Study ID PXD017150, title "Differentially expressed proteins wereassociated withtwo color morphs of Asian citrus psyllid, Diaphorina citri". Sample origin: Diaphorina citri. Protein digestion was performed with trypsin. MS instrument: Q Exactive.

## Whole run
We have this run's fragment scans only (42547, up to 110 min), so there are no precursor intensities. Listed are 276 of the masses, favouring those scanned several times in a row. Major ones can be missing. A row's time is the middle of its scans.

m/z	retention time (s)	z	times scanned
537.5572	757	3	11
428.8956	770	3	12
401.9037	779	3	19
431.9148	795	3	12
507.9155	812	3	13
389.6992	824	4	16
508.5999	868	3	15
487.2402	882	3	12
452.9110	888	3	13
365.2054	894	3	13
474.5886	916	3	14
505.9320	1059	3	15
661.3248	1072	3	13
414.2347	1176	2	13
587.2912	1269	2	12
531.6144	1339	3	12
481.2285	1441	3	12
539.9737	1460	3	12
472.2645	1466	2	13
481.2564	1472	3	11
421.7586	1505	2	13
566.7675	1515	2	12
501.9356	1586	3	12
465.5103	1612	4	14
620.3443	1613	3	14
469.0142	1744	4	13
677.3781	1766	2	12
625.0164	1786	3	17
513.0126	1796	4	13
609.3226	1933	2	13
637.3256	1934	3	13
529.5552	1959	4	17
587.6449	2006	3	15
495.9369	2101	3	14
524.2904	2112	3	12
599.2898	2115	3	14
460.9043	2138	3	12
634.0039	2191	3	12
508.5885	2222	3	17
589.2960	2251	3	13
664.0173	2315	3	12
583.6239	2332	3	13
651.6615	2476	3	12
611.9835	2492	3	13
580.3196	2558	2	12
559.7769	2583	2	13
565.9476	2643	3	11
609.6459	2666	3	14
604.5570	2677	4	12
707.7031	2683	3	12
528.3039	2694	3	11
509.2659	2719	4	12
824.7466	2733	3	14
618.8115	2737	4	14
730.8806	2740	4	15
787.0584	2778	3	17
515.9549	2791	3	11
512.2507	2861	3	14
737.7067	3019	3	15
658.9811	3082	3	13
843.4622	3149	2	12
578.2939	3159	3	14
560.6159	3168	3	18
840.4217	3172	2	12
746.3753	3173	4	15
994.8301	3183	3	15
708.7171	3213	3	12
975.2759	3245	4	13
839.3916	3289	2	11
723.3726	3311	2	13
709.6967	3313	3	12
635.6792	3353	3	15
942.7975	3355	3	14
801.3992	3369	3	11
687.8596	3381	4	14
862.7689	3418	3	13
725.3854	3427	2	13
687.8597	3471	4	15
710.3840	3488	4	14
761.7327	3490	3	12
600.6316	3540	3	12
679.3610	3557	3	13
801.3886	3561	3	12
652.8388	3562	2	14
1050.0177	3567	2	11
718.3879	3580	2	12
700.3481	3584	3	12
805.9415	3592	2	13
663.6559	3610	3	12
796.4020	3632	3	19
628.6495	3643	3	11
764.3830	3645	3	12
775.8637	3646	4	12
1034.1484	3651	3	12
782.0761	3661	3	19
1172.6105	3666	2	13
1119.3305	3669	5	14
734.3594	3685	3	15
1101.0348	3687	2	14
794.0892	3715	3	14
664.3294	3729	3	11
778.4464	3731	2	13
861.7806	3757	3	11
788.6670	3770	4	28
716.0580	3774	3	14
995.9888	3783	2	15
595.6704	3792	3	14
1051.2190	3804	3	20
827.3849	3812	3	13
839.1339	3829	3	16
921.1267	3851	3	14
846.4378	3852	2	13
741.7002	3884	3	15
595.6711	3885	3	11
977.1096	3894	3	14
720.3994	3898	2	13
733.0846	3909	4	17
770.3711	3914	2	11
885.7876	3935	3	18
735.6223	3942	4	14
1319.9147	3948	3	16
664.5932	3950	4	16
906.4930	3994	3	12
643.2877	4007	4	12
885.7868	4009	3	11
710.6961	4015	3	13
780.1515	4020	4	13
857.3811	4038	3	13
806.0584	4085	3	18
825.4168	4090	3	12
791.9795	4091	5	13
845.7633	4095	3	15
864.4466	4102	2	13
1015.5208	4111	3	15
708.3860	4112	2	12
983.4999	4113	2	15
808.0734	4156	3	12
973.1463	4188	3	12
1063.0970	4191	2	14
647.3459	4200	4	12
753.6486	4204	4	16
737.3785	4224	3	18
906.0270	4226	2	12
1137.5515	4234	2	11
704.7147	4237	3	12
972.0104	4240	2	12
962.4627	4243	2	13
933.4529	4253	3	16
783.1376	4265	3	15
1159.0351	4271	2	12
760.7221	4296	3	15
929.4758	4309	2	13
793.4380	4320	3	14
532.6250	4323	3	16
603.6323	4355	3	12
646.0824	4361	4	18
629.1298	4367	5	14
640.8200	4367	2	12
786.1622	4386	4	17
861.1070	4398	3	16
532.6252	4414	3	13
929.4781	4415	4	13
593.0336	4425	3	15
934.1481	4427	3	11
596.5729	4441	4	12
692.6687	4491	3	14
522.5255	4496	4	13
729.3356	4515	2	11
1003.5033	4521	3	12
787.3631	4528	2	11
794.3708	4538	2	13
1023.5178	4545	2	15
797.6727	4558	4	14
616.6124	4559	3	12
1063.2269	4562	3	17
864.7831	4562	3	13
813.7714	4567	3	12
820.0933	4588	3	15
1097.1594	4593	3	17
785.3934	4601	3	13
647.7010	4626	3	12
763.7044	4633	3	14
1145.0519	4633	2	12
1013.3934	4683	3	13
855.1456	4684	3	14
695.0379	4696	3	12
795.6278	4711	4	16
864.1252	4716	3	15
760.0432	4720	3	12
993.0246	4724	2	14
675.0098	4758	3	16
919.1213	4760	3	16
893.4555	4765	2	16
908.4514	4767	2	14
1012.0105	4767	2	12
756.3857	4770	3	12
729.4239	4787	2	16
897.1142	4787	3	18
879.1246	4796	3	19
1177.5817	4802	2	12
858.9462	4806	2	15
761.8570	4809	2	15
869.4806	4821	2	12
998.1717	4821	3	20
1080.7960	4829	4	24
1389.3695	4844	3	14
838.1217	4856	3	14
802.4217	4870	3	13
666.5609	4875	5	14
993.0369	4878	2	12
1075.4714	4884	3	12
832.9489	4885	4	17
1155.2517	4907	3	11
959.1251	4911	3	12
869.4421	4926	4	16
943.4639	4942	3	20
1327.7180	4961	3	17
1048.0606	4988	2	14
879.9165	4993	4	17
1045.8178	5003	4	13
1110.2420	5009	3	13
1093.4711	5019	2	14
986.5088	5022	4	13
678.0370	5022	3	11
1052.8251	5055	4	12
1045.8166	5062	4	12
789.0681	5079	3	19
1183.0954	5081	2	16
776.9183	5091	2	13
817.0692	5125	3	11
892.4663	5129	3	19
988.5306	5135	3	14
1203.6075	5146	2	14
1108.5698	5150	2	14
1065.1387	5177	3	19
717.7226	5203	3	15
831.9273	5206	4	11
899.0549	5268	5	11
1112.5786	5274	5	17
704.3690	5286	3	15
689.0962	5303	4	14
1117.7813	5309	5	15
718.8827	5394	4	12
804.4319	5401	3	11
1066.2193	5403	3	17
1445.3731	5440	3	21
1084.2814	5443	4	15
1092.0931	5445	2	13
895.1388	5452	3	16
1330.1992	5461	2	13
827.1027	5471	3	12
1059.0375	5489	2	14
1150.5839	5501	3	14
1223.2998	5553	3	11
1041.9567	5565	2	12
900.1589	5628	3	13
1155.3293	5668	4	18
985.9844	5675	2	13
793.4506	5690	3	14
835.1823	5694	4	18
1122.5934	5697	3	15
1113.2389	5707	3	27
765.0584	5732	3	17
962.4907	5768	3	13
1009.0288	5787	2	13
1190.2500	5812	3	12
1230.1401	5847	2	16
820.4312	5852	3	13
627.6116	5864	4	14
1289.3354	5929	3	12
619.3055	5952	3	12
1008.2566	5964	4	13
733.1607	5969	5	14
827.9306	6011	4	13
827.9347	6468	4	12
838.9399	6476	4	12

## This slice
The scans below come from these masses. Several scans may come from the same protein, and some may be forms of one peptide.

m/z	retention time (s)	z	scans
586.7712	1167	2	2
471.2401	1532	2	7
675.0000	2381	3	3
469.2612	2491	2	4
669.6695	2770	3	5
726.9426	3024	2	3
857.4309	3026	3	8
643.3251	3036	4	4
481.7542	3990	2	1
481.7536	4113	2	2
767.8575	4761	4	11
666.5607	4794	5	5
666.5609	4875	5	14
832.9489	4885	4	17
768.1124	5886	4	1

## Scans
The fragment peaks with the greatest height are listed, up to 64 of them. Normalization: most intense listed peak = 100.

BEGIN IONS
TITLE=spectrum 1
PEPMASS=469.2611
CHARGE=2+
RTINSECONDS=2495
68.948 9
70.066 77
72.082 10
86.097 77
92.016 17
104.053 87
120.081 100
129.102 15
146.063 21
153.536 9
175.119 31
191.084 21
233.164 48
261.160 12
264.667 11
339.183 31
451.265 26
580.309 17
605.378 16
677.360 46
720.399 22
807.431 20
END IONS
Annotation:
- P immonium, 70.066
- L/I immonium, 86.097
- F immonium, 120.081
- y1, 175.119
- a2, 233.164
- b2, 261.160
- y5++, 339.183
- y3, 451.265
- y4, 580.309
- y5, 677.360
Top candidate: FLPEYLR (secure)
From: Arylsulfatase B-like (LOC103517846, A0A1S3DG86)

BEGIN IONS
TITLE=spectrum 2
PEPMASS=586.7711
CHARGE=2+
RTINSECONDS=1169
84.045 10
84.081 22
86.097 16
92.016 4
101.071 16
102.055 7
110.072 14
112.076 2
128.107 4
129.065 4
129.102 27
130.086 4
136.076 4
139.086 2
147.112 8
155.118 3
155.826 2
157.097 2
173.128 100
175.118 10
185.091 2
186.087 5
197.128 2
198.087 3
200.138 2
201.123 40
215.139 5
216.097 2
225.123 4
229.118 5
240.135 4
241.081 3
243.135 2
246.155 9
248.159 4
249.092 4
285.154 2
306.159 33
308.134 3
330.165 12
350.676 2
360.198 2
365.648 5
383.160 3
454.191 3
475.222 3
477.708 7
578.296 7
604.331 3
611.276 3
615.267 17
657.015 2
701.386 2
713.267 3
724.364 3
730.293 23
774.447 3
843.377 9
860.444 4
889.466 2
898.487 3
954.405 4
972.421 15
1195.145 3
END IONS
Annotation:
- E-H2O immonium, 84.045
- L/I immonium, 86.097
- E immonium, 102.055
- H immonium, 110.072
- a2, 173.128
- y1, 175.118
- b2, 201.123
- internal EL-CO, 215.139
- internal EL-H2O, 225.123
- internal VE, 229.118
- internal EL, 243.135
- y2, 306.159
- y5++, 308.134
- b3, 330.165
- y6++, 365.648
- y8-H2O++, 477.708
- y5, 615.267
- y6-NH3, 713.267
- y6, 730.293
- y7, 843.377
- y8-H2O, 954.405
- y8, 972.421
Top candidate: TVELN[Deamidated]GHDMR (secure)
From: Arylsulfatase B-like (LOC103517846, A0A1S3DG86)

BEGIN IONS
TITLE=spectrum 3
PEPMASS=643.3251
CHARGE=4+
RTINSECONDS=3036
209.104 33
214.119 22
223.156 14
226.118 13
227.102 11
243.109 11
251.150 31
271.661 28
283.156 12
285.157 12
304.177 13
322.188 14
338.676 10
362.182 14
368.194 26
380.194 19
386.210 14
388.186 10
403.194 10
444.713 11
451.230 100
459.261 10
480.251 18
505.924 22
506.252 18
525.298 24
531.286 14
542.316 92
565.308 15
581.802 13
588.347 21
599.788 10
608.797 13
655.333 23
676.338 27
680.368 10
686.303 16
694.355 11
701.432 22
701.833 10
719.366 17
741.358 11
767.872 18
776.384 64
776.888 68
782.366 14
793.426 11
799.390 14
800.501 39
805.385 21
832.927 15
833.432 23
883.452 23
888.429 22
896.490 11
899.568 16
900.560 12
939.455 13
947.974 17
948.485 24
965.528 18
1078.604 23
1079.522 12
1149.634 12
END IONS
Annotation:
- a2, 223.156
- b4++, 226.118
- internal NQ, 243.109
- b2, 251.150
- y4++, 271.661
- b6++, 338.676
- b3-H2O, 362.182
- b3, 380.194
- b7++, 403.194
- b8-H2O++, 444.713
- b4, 451.230
- y4, 542.316
- y9++, 581.802
- y10++, 655.333
- b6, 676.338
- y11++, 719.366
- y6-NH3, 741.358
- y12-NH3++, 767.872
- y12++, 776.384
- y12++ isotope, 776.888
- b20+++, 799.390
- b7, 805.385
- y13++, 832.927
- y13++ isotope, 833.432
- y14++, 883.452
- b8-H2O, 888.429
- y15-NH3++, 939.455
- y15++, 947.974
Top candidate: HLEAPQETINQFQYITDPNRR (secure)
From: Arylsulfatase B-like (LOC103517846, A0A1S3DG86)

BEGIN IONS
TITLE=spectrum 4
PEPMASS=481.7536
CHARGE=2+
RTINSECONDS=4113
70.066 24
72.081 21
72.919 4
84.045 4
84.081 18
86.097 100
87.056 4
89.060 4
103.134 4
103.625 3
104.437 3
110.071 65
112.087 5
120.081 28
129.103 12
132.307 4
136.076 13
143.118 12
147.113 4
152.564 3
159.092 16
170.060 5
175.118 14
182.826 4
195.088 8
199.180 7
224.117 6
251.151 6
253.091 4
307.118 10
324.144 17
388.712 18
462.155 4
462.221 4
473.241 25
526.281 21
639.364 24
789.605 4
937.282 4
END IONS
Annotation:
- L/I immonium, 86.097
- H immonium, 110.071
- R-NH3 immonium, 112.087
- F immonium, 120.081
- W immonium, 159.092
- y1, 175.118
- internal HL, 251.151
- b2, 324.144
- y6++, 388.712
- precursor-NH3++, 473.241
- y4, 526.281
- y5, 639.364
Top candidate: WHLGFFR (probable)
From: Arylsulfatase B-like (LOC103517846, A0A1S3DG86)

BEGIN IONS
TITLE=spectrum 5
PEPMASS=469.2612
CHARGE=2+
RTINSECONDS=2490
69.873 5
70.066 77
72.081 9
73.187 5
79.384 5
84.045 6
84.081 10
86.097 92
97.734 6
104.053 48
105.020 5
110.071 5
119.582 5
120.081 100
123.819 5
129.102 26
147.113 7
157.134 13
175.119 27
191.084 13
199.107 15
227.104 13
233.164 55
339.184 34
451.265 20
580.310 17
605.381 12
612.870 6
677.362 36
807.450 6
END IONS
Same precursor as scan 1 and at about the same time. Recurring here: that scan's y1, y3, y4, y5 and y5++.
Annotation:
- P immonium, 70.066
- E-H2O immonium, 84.045
- L/I immonium, 86.097
- F immonium, 120.081
- y1, 175.119
- internal PE-CO, 199.107
- internal PE, 227.104
- a2, 233.164
- y5++, 339.184
- y3, 451.265
- y4, 580.310
- y5, 677.362
Top candidate: FLPEYLR (probable)
From: Arylsulfatase B-like (LOC103517846, A0A1S3DG86)

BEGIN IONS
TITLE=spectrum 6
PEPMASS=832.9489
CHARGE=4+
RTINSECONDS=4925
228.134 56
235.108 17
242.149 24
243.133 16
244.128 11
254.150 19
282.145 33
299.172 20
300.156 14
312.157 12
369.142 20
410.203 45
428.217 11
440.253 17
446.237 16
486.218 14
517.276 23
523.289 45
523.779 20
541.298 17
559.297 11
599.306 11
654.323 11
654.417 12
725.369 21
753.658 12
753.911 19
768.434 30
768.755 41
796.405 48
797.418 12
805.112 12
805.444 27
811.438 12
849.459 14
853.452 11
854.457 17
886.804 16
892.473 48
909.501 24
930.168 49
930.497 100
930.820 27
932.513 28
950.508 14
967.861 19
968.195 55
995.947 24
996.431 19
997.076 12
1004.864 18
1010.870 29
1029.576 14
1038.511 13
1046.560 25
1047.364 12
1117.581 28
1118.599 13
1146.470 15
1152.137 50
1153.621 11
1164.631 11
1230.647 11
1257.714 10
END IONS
Annotation:
- internal VQ, 228.134
- internal QL, 242.149
- internal IE, 243.133
- internal DK, 244.128
- b3-H2O, 282.145
- internal AVQ, 299.172
- b3, 300.156
- internal PVD, 312.157
- b4-H2O, 410.203
- b4, 428.217
- internal PVDK, 440.253
- y5, 446.237
- internal IEDQ, 486.218
- y6, 517.276
- b5-H2O, 523.289
- y11++, 523.779
- b5, 541.298
- y12++, 559.297
- y7, 654.323
- y8, 725.369
- y15++, 753.911
- y22+++, 768.434
- y9, 796.405
- y24+++, 849.459
- b24+++, 892.473
- y10, 909.501
- y26+++, 930.168
- y26+++ isotope, 930.497
- y18++, 932.513
- y27+++, 967.861
- y27+++ isotope, 968.195
- y11, 1046.560
- y12, 1117.581
- y22++, 1152.137
- y13, 1230.647
Top candidate: EAVQLIEDQPVDKPLFLYLAHLAAHAGNAGK (secure)
From: Arylsulfatase B-like (LOC103517846, A0A1S3DG86)

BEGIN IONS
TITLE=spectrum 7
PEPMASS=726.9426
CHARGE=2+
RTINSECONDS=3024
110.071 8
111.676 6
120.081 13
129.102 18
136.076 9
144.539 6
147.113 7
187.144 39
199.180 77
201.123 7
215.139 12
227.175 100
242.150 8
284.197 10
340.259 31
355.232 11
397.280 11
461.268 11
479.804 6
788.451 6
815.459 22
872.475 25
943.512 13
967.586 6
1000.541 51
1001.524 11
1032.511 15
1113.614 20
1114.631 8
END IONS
Annotation:
- H immonium, 110.071
- F immonium, 120.081
- y1-H2O, 129.102
- y1, 147.113
- a2, 199.180
- b2, 227.175
- internal IIG, 284.197
- b3, 340.259
- b4, 397.280
- y10, 1113.614
Top candidate: LIIGHNVFVANKK (uncertain)
From: Protein bark beetle-like (LOC103507017, A0A3Q0JER3), if the peptide is right

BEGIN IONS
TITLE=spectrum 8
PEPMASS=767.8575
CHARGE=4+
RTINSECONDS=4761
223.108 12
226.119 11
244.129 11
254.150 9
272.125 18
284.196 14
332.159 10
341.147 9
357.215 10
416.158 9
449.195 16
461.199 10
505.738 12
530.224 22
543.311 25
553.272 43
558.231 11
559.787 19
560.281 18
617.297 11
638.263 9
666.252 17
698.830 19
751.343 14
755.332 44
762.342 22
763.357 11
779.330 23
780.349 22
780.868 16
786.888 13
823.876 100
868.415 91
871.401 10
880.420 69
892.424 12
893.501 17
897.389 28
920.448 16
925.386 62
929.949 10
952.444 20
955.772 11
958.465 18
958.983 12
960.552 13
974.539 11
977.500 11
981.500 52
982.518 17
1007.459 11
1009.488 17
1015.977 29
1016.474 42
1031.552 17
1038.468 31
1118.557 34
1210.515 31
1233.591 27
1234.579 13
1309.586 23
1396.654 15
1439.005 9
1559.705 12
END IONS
Annotation:
- internal N[Deamidated]GV, 272.125
- internal GVIS, 357.215
- internal YDH, 416.158
- y4, 553.272
- b5, 558.231
- y9++, 559.787
- y10++, 617.297
- y11++, 698.830
- y6, 755.332
- precursor-H2O++++, 763.357
- y13++, 823.876
- y7, 868.415
- y14++, 880.420
- a8, 897.389
- b8, 925.386
- y15++, 929.949
- y16++, 958.465
- y8, 981.500
- y17-NH3++, 1007.459
- y17++, 1015.977
- y17++ isotope, 1016.474
- b9, 1038.468
- y9, 1118.557
- b11, 1210.515
- y10, 1233.591
- b12, 1309.586
- y11, 1396.654
- y12, 1559.705
Top candidate: GFESHFGYLN[Deamidated]GVISYYDHILSDQYSR (secure)
From: Arylsulfatase B-like (LOC103517846, A0A1S3DG86)

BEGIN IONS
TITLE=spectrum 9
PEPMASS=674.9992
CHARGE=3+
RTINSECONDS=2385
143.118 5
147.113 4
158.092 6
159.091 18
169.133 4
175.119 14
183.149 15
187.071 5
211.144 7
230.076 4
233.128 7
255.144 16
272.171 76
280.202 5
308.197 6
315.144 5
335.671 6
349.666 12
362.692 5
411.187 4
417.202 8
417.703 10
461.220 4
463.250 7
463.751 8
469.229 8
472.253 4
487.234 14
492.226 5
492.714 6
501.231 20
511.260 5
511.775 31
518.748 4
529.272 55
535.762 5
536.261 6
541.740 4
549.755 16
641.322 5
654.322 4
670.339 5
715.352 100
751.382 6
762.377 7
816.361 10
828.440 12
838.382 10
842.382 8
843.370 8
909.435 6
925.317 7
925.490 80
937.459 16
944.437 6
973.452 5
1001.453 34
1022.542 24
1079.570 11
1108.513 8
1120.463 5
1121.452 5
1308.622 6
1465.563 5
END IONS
Annotation:
- y1-NH3, 158.092
- W immonium, 159.091
- y1, 175.119
- internal PI-CO, 183.149
- internal PI, 211.144
- a2, 233.128
- y2-NH3, 255.144
- y2, 272.171
- internal PPI, 308.197
- internal WGA, 315.144
- y6-NH3++, 349.666
- y8++, 463.250
- y8++ isotope, 463.751
- y4, 472.253
- b9-H2O++, 492.226
- b9-NH3++, 492.714
- b9++, 501.231
- b4, 511.260
- y9++, 511.775
- y5, 529.272
- b10++, 549.755
- internal PIWGAE, 654.322
- y6, 715.352
- b7, 816.361
- y7, 828.440
- y8, 925.490
- b9-CH4SO, 937.459
- b8, 944.437
- a9, 973.452
- b9, 1001.453
- y9, 1022.542
- y10, 1079.570
- b12, 1308.622
Top candidate: YPIHTGM[Oxidation]QGPPIWGAEPR (secure)
From: Arylsulfatase B-like (LOC103517846, A0A1S3DG86)

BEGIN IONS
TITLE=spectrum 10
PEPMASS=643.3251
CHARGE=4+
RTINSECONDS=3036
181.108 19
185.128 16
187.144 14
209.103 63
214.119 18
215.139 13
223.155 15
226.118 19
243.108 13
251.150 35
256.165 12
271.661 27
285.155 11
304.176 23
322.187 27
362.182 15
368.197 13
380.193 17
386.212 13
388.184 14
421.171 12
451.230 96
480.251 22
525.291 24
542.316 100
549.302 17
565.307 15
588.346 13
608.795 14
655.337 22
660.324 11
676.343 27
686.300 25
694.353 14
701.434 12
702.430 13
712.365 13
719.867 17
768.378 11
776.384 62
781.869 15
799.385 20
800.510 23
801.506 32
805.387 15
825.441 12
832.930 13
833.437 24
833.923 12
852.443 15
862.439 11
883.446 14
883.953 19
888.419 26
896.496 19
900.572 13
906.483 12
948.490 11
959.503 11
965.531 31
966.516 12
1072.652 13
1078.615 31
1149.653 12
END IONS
Same precursor as scan 3 and at about the same time. The peaks in common include that scan's b7, b20+++, y4, y4++, y10++, y12++, y13++ and y14++.
Annotation:
- internal TI-CO, 187.144
- internal TI, 215.139
- a2, 223.155
- b4++, 226.118
- internal NQ, 243.108
- b2, 251.150
- y4++, 271.661
- b3-H2O, 362.182
- b3, 380.193
- b4, 451.230
- y4-NH3, 525.291
- y4, 542.316
- y10++, 655.337
- b6, 676.343
- y12++, 776.384
- b20+++, 799.385
- b7, 805.387
- y13++, 832.930
- y13++ isotope, 833.437
- y14++, 883.446
- y14++ isotope, 883.953
- b8-H2O, 888.419
Top candidate: HLEAPQETINQFQYITDPNRR (secure)
From: Arylsulfatase B-like (LOC103517846, A0A1S3DG86)

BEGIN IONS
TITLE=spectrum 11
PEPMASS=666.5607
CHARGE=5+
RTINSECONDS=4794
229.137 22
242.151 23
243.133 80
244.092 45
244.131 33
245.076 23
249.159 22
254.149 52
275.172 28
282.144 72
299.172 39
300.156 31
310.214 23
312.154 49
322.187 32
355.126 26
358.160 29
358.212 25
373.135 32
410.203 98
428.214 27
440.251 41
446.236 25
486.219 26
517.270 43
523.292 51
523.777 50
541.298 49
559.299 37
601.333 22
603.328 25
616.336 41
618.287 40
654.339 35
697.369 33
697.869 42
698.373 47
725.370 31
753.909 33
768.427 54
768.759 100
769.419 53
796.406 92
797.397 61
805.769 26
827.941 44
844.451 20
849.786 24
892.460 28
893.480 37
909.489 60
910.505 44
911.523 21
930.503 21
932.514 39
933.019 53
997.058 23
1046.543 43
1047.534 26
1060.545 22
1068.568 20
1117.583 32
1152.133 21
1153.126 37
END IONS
Same neutral mass as scan 6, at another charge, but 2 min earlier. Shared peaks include scan 6's y11, y11++, y12, y12++, y15++, y18++, y22++ and y22+++.
Annotation:
- internal QL, 242.151
- internal IE, 243.133
- internal DQ, 244.092
- internal DK, 244.131
- internal ED, 245.076
- y3, 275.172
- b3-H2O, 282.144
- internal AVQ, 299.172
- b3, 300.156
- internal PVD, 312.154
- internal LAH, 322.187
- internal EDQ-H2O, 355.126
- internal IED, 358.160
- internal PLF, 358.212
- internal EDQ, 373.135
- b4-H2O, 410.203
- b4, 428.214
- internal PVDK, 440.251
- y5, 446.236
- internal IEDQ, 486.219
- y6, 517.270
- b5-H2O, 523.292
- y11++, 523.777
- b5, 541.298
- y12++, 559.299
- y7, 654.339
- y14++, 697.369
- y14++ isotope, 697.869
- y14++ 2nd isotope, 698.373
- y8, 725.370
- y15++, 753.909
- y22+++, 768.427
- y22+++ isotope, 768.759
- y9, 796.406
- y25+++, 892.460
- y10, 909.489
- y18++, 932.514
- y18++ isotope, 933.019
- y11, 1046.543
- y12, 1117.583
- y22++, 1152.133
Top candidate: EAVQLIEDQPVDKPLFLYLAHLAAHAGNAGK (secure)
From: Arylsulfatase B-like (LOC103517846, A0A1S3DG86)

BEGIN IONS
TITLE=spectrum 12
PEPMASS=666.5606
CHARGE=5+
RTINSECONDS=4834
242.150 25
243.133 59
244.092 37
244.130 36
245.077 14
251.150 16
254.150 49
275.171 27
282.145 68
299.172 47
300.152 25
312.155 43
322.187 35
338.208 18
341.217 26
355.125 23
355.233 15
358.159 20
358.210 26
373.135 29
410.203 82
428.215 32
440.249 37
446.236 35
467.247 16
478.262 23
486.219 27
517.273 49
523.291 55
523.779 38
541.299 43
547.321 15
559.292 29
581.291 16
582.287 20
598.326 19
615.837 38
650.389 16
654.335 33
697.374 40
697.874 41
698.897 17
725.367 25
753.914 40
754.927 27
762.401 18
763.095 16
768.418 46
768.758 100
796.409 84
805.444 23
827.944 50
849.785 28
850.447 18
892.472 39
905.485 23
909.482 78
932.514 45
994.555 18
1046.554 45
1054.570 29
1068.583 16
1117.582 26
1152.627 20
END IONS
The same neutral mass as scan 6, at another charge, but 2 min earlier. Shared peaks include scan 6's y10, y11, y11++, y12, y12++, y15++, y18++ and y22+++.
Annotation:
- internal QL, 242.150
- internal IE, 243.133
- internal DQ, 244.092
- internal DK, 244.130
- internal ED, 245.077
- internal HL, 251.150
- y3, 275.171
- b3-H2O, 282.145
- internal AVQ, 299.172
- b3, 300.152
- internal PVD, 312.155
- internal LAH, 322.187
- internal VQL, 341.217
- internal EDQ-H2O, 355.125
- internal QLI, 355.233
- internal IED, 358.159
- internal PLF, 358.210
- internal EDQ, 373.135
- b4-H2O, 410.203
- b4, 428.215
- internal PVDK, 440.249
- y5, 446.236
- internal IEDQ, 486.219
- y6, 517.273
- b5-H2O, 523.291
- y11++, 523.779
- b5, 541.299
- y12++, 559.292
- y13++, 615.837
- internal PVDKPL, 650.389
- y7, 654.335
- y14++, 697.374
- y14++ isotope, 697.874
- y8, 725.367
- y15++, 753.914
- y22+++, 768.418
- y22+++ isotope, 768.758
- y9, 796.409
- b24+++, 892.472
- y10, 909.482
- y18++, 932.514
- y11, 1046.554
- y12, 1117.582
Top candidate: EAVQLIEDQPVDKPLFLYLAHLAAHAGNAGK (secure)
From: Arylsulfatase B-like (LOC103517846, A0A1S3DG86)

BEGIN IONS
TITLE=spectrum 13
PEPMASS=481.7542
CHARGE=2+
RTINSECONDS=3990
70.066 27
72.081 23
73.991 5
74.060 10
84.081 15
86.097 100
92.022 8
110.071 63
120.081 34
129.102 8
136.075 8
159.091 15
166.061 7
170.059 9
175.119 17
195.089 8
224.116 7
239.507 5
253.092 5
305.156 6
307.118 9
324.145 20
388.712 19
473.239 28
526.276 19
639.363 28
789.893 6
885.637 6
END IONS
Same precursor as scan 4, but 2 min earlier. The peaks in common include scan 4's b2, y1, y4, y5 and y6++.
Annotation:
- L/I immonium, 86.097
- H immonium, 110.071
- F immonium, 120.081
- W immonium, 159.091
- y1, 175.119
- b2, 324.145
- y6++, 388.712
- precursor-NH3++, 473.239
- y4, 526.276
- y5, 639.363
Top candidate: WHLGFFR (secure)
From: Arylsulfatase B-like (LOC103517846, A0A1S3DG86)

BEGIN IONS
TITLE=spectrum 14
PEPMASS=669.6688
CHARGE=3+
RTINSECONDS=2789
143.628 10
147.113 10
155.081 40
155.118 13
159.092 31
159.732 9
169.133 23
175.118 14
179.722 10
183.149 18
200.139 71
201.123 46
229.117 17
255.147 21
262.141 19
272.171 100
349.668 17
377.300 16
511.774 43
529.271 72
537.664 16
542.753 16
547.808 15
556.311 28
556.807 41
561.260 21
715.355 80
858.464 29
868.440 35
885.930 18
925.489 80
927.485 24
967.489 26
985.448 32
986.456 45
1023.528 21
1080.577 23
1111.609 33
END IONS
Compared with scan 9, this peptide measures about 15.99 Da lighter. Recurring here: that scan's y1, y2, y5, y6, y8 and y9++. Moved by the same mass: that scan's b9 to 985.448.
Annotation:
- internal GP, 155.081
- W immonium, 159.092
- y1, 175.118
- y2-NH3, 255.147
- y2, 272.171
- y6-NH3++, 349.668
- y9++, 511.774
- y5, 529.271
- y6, 715.355
- y8, 925.489
- b9, 985.448
Top candidate: YPIHTGMQGPPIWGAEPR (probable)
From: Arylsulfatase B-like (LOC103517846, A0A1S3DG86)

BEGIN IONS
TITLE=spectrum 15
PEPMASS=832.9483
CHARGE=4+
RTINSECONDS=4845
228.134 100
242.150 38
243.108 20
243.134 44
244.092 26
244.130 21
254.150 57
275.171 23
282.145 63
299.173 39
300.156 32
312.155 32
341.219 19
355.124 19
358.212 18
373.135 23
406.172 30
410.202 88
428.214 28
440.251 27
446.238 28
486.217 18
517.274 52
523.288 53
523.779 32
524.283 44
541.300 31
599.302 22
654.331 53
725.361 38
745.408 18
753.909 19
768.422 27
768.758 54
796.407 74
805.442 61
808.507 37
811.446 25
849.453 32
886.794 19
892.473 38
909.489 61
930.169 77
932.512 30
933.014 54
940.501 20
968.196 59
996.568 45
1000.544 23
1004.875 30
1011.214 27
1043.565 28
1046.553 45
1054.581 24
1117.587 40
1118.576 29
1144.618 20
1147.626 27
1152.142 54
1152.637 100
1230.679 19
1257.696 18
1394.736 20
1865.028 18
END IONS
The same precursor as scan 6. Shared peaks include scan 6's y11++, y12, y15++, y18++, y22++, y22+++, y24+++ and y26+++.
Annotation:
- internal VQ, 228.134
- internal QL, 242.150
- internal AGN, 243.108
- internal IE, 243.134
- internal DQ, 244.092
- internal DK, 244.130
- y3, 275.171
- b3-H2O, 282.145
- internal AVQ, 299.173
- b3, 300.156
- internal PVD, 312.155
- internal VQL, 341.219
- internal EDQ-H2O, 355.124
- internal PLF, 358.212
- internal EDQ, 373.135
- b4-H2O, 410.202
- b4, 428.214
- internal PVDK, 440.251
- y5, 446.238
- internal IEDQ, 486.217
- y6, 517.274
- b5-H2O, 523.288
- y11++, 523.779
- b5, 541.300
- y7, 654.331
- y8, 725.361
- y15-NH3++, 745.408
- y15++, 753.909
- y22+++, 768.422
- y22+++ isotope, 768.758
- y9, 796.407
- y24+++, 849.453
- b24+++, 892.473
- y10, 909.489
- y26+++, 930.169
- y18++, 932.512
- y18++ isotope, 933.014
- y19++, 996.568
- y29+++, 1043.565
- y11, 1046.553
- y12, 1117.587
- y22++, 1152.142
- y22++ isotope, 1152.637
- y13, 1230.679
- y26++, 1394.736
Top candidate: EAVQLIEDQPVDKPLFLYLAHLAAHAGNAGK (secure)
From: Arylsulfatase B-like (LOC103517846, A0A1S3DG86)

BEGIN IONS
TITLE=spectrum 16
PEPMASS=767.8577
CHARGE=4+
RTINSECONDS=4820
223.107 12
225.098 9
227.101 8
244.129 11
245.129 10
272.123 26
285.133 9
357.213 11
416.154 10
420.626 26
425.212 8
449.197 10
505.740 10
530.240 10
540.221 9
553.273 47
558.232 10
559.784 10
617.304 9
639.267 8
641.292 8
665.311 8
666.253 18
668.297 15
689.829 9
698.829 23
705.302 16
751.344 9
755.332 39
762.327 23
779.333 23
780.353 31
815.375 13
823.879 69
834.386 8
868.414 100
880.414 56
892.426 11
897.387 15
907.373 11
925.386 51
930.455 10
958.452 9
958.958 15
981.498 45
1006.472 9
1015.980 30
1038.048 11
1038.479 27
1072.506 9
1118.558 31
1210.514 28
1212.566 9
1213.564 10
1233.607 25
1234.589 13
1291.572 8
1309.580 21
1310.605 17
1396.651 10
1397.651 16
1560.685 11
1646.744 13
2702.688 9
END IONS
Same precursor as scan 8. Shared peaks include that scan's y10, y10++, y11, y11++, y13++, y14++, y16++ and y17++.
Annotation:
- internal SH, 225.098
- y2-NH3, 245.129
- internal N[Deamidated]GV, 272.123
- internal HF, 285.133
- internal GVIS, 357.213
- internal YDH, 416.154
- y3, 425.212
- a5, 530.240
- b5-H2O, 540.221
- y4, 553.273
- b5, 558.232
- y9++, 559.784
- y10++, 617.304
- y5, 668.297
- y11-H2O++, 689.829
- y11++, 698.829
- b6, 705.302
- y6, 755.332
- b7, 762.327
- y12++, 780.353
- y13-NH3++, 815.375
- y13++, 823.879
- y7, 868.414
- y14++, 880.414
- a8, 897.387
- b8-H2O, 907.373
- b8, 925.386
- y16++, 958.452
- y16++ isotope, 958.958
- y8, 981.498
- y17++, 1015.980
- b9, 1038.479
- y18++, 1072.506
- y9, 1118.558
- b11, 1210.514
- y10, 1233.607
- b12-H2O, 1291.572
- b12, 1309.580
- y11, 1396.651
- y11 isotope, 1397.651
- y13, 1646.744
Top candidate: GFESHFGYLN[Deamidated]GVISYYDHILSDQYSR (probable)
From: Arylsulfatase B-like (LOC103517846, A0A1S3DG86)

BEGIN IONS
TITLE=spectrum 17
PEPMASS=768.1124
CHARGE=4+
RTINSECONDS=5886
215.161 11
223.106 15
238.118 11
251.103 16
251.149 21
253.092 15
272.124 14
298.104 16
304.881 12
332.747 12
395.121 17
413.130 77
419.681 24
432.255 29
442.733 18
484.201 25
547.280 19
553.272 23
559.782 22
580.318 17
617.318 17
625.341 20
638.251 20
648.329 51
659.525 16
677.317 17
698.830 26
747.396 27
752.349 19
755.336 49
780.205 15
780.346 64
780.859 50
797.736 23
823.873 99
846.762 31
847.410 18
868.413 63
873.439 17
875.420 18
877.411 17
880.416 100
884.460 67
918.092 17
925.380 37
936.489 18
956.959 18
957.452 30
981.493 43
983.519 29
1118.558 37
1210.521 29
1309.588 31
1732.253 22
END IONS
Annotation:
- internal N[Deamidated]GV, 272.124
- y4, 553.272
- y9++, 559.782
- y11++, 698.830
- y6, 755.336
- y12++, 780.346
- y13++, 823.873
- y7, 868.413
- y14++, 880.416
- b8, 925.380
- y8, 981.493
- y9, 1118.558
- b11, 1210.521
- b12, 1309.588
Top candidate: GFESHFGYLN[Deamidated]GVISYYDHILSDQYSR at M+1 (favoured); else GFESHFGYLNGVISYYDHILSDQYSR at M+2 (outside chance)
From: Arylsulfatase B-like (LOC103517846, A0A1S3DG86)

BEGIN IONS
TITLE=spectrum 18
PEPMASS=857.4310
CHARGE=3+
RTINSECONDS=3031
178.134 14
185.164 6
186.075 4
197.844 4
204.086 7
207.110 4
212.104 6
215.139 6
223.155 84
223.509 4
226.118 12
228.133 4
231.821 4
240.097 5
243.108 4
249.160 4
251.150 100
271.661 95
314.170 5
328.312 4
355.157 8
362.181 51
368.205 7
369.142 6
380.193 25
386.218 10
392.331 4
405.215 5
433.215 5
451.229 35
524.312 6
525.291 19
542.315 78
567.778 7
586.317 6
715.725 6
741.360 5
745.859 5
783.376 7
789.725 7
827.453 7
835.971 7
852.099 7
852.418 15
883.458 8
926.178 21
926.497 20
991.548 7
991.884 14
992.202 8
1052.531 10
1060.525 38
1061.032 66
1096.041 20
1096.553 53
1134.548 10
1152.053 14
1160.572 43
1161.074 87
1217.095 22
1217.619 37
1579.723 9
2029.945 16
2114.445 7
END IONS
Same neutral mass as scan 3, in a different charge state and at about the same time. The peaks in common include scan 3's b2, b3, b4, b4++, y4, y4++ and y14++.
Annotation:
- internal PN, 212.104
- internal TI, 215.139
- a2, 223.155
- b4++, 226.118
- internal IN, 228.133
- internal NQ, 243.108
- b2, 251.150
- y4++, 271.661
- internal LEA, 314.170
- b3-H2O, 362.181
- internal PNR, 368.205
- b3, 380.193
- internal QYI, 405.215
- b4-H2O, 433.215
- b4, 451.229
- y4-NH3, 525.291
- y4, 542.315
- y6-NH3, 741.360
- y14++, 883.458
- y17++, 1060.525
- y17++ isotope, 1061.032
- y18++, 1096.041
- y19-NH3++, 1152.053
- y19++, 1160.572
- y19++ isotope, 1161.074
- y20++, 1217.095
Top candidate: HLEAPQETINQFQYITDPNRR (probable)
From: Arylsulfatase B-like (LOC103517846, A0A1S3DG86)

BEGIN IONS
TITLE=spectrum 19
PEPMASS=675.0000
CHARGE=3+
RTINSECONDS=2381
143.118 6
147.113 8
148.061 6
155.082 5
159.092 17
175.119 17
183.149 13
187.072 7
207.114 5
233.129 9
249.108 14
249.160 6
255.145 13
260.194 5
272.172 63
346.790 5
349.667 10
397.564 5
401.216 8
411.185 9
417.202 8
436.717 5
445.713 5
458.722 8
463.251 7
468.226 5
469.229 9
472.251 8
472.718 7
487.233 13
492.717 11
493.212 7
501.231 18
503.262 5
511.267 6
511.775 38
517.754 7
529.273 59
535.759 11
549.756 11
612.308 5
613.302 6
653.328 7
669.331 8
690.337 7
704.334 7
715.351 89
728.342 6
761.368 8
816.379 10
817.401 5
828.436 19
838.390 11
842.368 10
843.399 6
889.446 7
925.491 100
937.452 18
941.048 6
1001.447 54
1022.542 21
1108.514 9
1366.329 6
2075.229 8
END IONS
The same precursor as scan 9 and at about the same time. The peaks in common include that scan's y4, y5, y6, y7, y8, y8++, y9 and y9++.
Annotation:
- internal GP, 155.082
- W immonium, 159.092
- y1, 175.119
- a2, 233.129
- y2-NH3, 255.145
- y2, 272.172
- y6-NH3++, 349.667
- y3, 401.216
- y8++, 463.251
- y4, 472.251
- b8++, 472.718
- b9-NH3++, 492.717
- b9++, 501.231
- y9-NH3++, 503.262
- b4, 511.267
- y9++, 511.775
- y5, 529.273
- b10++, 549.756
- b5, 612.308
- b6, 669.331
- y6, 715.351
- b7, 816.379
- y7, 828.436
- y8, 925.491
- b9-CH4SO, 937.452
- b9, 1001.447
- y9, 1022.542
Top candidate: YPIHTGM[Oxidation]QGPPIWGAEPR (secure)
From: Arylsulfatase B-like (LOC103517846, A0A1S3DG86)

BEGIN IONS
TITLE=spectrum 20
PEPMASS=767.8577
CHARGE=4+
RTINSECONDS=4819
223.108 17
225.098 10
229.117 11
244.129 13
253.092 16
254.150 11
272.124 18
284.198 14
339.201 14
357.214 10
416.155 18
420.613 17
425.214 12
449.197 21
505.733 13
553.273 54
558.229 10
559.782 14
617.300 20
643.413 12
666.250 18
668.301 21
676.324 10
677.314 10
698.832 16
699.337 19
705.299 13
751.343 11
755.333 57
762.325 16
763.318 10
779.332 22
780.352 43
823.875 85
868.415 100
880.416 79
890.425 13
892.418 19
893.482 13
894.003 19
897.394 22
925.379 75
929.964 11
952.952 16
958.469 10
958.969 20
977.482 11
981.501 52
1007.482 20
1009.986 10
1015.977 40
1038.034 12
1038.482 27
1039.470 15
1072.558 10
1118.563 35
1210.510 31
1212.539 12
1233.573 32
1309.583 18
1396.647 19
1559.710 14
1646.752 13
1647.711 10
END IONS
The same precursor as scan 16 and at about the same time. Recurring here: that scan's y11, y11++, y12++, y13, y13++, y14++, y16++ and y17++.
Annotation:
- internal SH, 225.098
- internal LN[Deamidated], 229.117
- internal DH, 253.092
- internal N[Deamidated]GV, 272.124
- internal GVIS, 357.214
- internal YDH, 416.155
- y3, 425.214
- y4, 553.273
- b5, 558.229
- y9++, 559.782
- y10++, 617.300
- y5, 668.301
- y11++, 698.832
- y11++ isotope, 699.337
- b6, 705.299
- y6, 755.333
- b7, 762.325
- y12++, 780.352
- y13++, 823.875
- y7, 868.415
- y14++, 880.416
- a8, 897.394
- b8, 925.379
- y15++, 929.964
- y16++, 958.469
- y16++ isotope, 958.969
- y8, 981.501
- y17++, 1015.977
- b9, 1038.482
- y9, 1118.563
- b11, 1210.510
- y10, 1233.573
- b12, 1309.583
- y11, 1396.647
- y12, 1559.710
- y13, 1646.752
Top candidate: GFESHFGYLN[Deamidated]GVISYYDHILSDQYSR (probable)
From: Arylsulfatase B-like (LOC103517846, A0A1S3DG86)

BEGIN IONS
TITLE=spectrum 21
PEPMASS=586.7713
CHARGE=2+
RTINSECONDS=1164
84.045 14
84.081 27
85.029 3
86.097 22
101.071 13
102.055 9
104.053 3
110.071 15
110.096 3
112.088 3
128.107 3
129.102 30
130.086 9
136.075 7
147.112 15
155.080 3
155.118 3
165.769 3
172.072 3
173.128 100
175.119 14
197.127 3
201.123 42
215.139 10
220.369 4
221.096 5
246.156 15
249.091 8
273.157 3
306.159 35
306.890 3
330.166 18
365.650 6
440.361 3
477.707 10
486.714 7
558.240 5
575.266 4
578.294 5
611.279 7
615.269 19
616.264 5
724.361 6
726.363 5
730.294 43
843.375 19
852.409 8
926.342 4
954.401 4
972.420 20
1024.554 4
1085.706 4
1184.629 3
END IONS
Same precursor as scan 2 and at about the same time. The peaks in common include that scan's b3, y1, y2, y5, y6, y6++, y7 and y8.
Annotation:
- E-H2O immonium, 84.045
- L/I immonium, 86.097
- E immonium, 102.055
- M immonium, 104.053
- H immonium, 110.071
- R-NH3 immonium, 112.088
- a2, 173.128
- y1, 175.119
- b2, 201.123
- y2, 306.159
- b3, 330.166
- y6++, 365.650
- y8-H2O++, 477.707
- y8++, 486.714
- y4, 558.240
- y5, 615.269
- y6, 730.294
- y7, 843.375
- y8-H2O, 954.401
- y8, 972.420
Top candidate: TVELN[Deamidated]GHDMR (secure)
From: Arylsulfatase B-like (LOC103517846, A0A1S3DG86)

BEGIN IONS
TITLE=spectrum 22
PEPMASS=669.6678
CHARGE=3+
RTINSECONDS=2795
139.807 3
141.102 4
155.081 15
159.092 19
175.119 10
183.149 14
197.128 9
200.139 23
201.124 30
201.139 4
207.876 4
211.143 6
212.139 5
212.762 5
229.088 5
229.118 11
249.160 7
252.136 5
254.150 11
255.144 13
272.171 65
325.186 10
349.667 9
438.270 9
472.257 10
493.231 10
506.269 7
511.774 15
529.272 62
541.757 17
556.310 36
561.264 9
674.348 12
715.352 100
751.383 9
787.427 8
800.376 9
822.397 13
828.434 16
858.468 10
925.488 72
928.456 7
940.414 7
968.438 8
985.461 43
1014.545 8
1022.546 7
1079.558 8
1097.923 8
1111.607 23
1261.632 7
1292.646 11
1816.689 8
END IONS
Same precursor as scan 14 and at about the same time. Shared peaks include scan 14's b9, y1, y2, y5, y6, y8 and y9++.
Annotation:
- internal GP, 155.081
- W immonium, 159.092
- y1, 175.119
- internal PI-CO, 183.149
- internal PI, 211.143
- internal GPP, 252.136
- y2-NH3, 255.144
- y2, 272.171
- y6-NH3++, 349.667
- b9++, 493.231
- internal PIHTG, 506.269
- y9++, 511.774
- y5, 529.272
- b10++, 541.757
- y6, 715.352
- b7, 800.376
- y7, 828.434
- y8, 925.488
- b9-NH3, 968.438
- b9, 985.461
- y9, 1022.546
- y10, 1079.558
- b12, 1292.646
Top candidate: YPIHTGMQGPPIWGAEPR (secure)
From: Arylsulfatase B-like (LOC103517846, A0A1S3DG86)

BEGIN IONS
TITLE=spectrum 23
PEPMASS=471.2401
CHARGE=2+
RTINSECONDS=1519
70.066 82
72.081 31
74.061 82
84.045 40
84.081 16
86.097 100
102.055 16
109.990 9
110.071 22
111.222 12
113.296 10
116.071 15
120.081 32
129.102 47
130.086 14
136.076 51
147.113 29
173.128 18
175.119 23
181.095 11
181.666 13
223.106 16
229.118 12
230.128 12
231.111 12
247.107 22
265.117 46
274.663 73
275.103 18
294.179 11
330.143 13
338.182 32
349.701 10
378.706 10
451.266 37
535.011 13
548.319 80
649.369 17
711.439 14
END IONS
Annotation:
- P immonium, 70.066
- T immonium, 74.061
- E-H2O immonium, 84.045
- L/I immonium, 86.097
- a1, 102.055
- Y immonium, 136.076
- y1, 175.119
- a2, 265.117
- y4++, 274.663
- b2-H2O, 275.103
- y2, 338.182
- y3, 451.266
- y4, 548.319
- y5, 649.369
Top candidate: EYTPLYR (secure)
From: Arylsulfatase B-like (LOC103517846, A0A1S3DG86)

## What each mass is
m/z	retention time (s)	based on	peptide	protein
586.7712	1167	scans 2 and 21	TVELN[Deamidated]GHDMR	Arylsulfatase B-like (A0A1S3DG86)
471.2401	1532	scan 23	EYTPLYR	Arylsulfatase B-like (A0A1S3DG86)
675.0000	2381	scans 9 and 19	YPIHTGM[Oxidation]QGPPIWGAEPR	Arylsulfatase B-like (A0A1S3DG86)
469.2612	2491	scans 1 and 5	FLPEYLR	Arylsulfatase B-like (A0A1S3DG86)
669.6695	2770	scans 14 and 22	YPIHTGMQGPPIWGAEPR	Arylsulfatase B-like (A0A1S3DG86)
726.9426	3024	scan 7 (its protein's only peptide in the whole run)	LIIGHNVFVANKK (uncertain)	Protein bark beetle-like (A0A3Q0JER3), if the peptide is right (rests on one peptide)
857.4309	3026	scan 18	HLEAPQETINQFQYITDPNRR	Arylsulfatase B-like (A0A1S3DG86)
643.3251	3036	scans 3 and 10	HLEAPQETINQFQYITDPNRR	Arylsulfatase B-like (A0A1S3DG86)
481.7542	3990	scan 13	WHLGFFR	Arylsulfatase B-like (A0A1S3DG86)
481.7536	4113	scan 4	WHLGFFR	Arylsulfatase B-like (A0A1S3DG86)
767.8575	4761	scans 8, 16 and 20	GFESHFGYLN[Deamidated]GVISYYDHILSDQYSR	Arylsulfatase B-like (A0A1S3DG86)
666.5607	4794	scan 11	EAVQLIEDQPVDKPLFLYLAHLAAHAGNAGK	Arylsulfatase B-like (A0A1S3DG86)
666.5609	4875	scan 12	EAVQLIEDQPVDKPLFLYLAHLAAHAGNAGK	Arylsulfatase B-like (A0A1S3DG86)
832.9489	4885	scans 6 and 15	EAVQLIEDQPVDKPLFLYLAHLAAHAGNAGK	Arylsulfatase B-like (A0A1S3DG86)
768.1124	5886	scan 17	GFESHFGYLN[Deamidated]GVISYYDHILSDQYSR at M+1 (uncertain)	Arylsulfatase B-like (A0A1S3DG86)

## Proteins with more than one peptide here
- Scans 1, 2, 3, 4, 5, 6, 8, 9, 10, 11, 12, 13, 14, 15, 16, 17, 18, 19, 20, 21, 22 and 23: 8 peptides of Arylsulfatase B-like (LOC103517846, A0A1S3DG86). These scans cover residues 85-102, 110-116, 128-134, 136-178 and 199-250 of its 555 residues.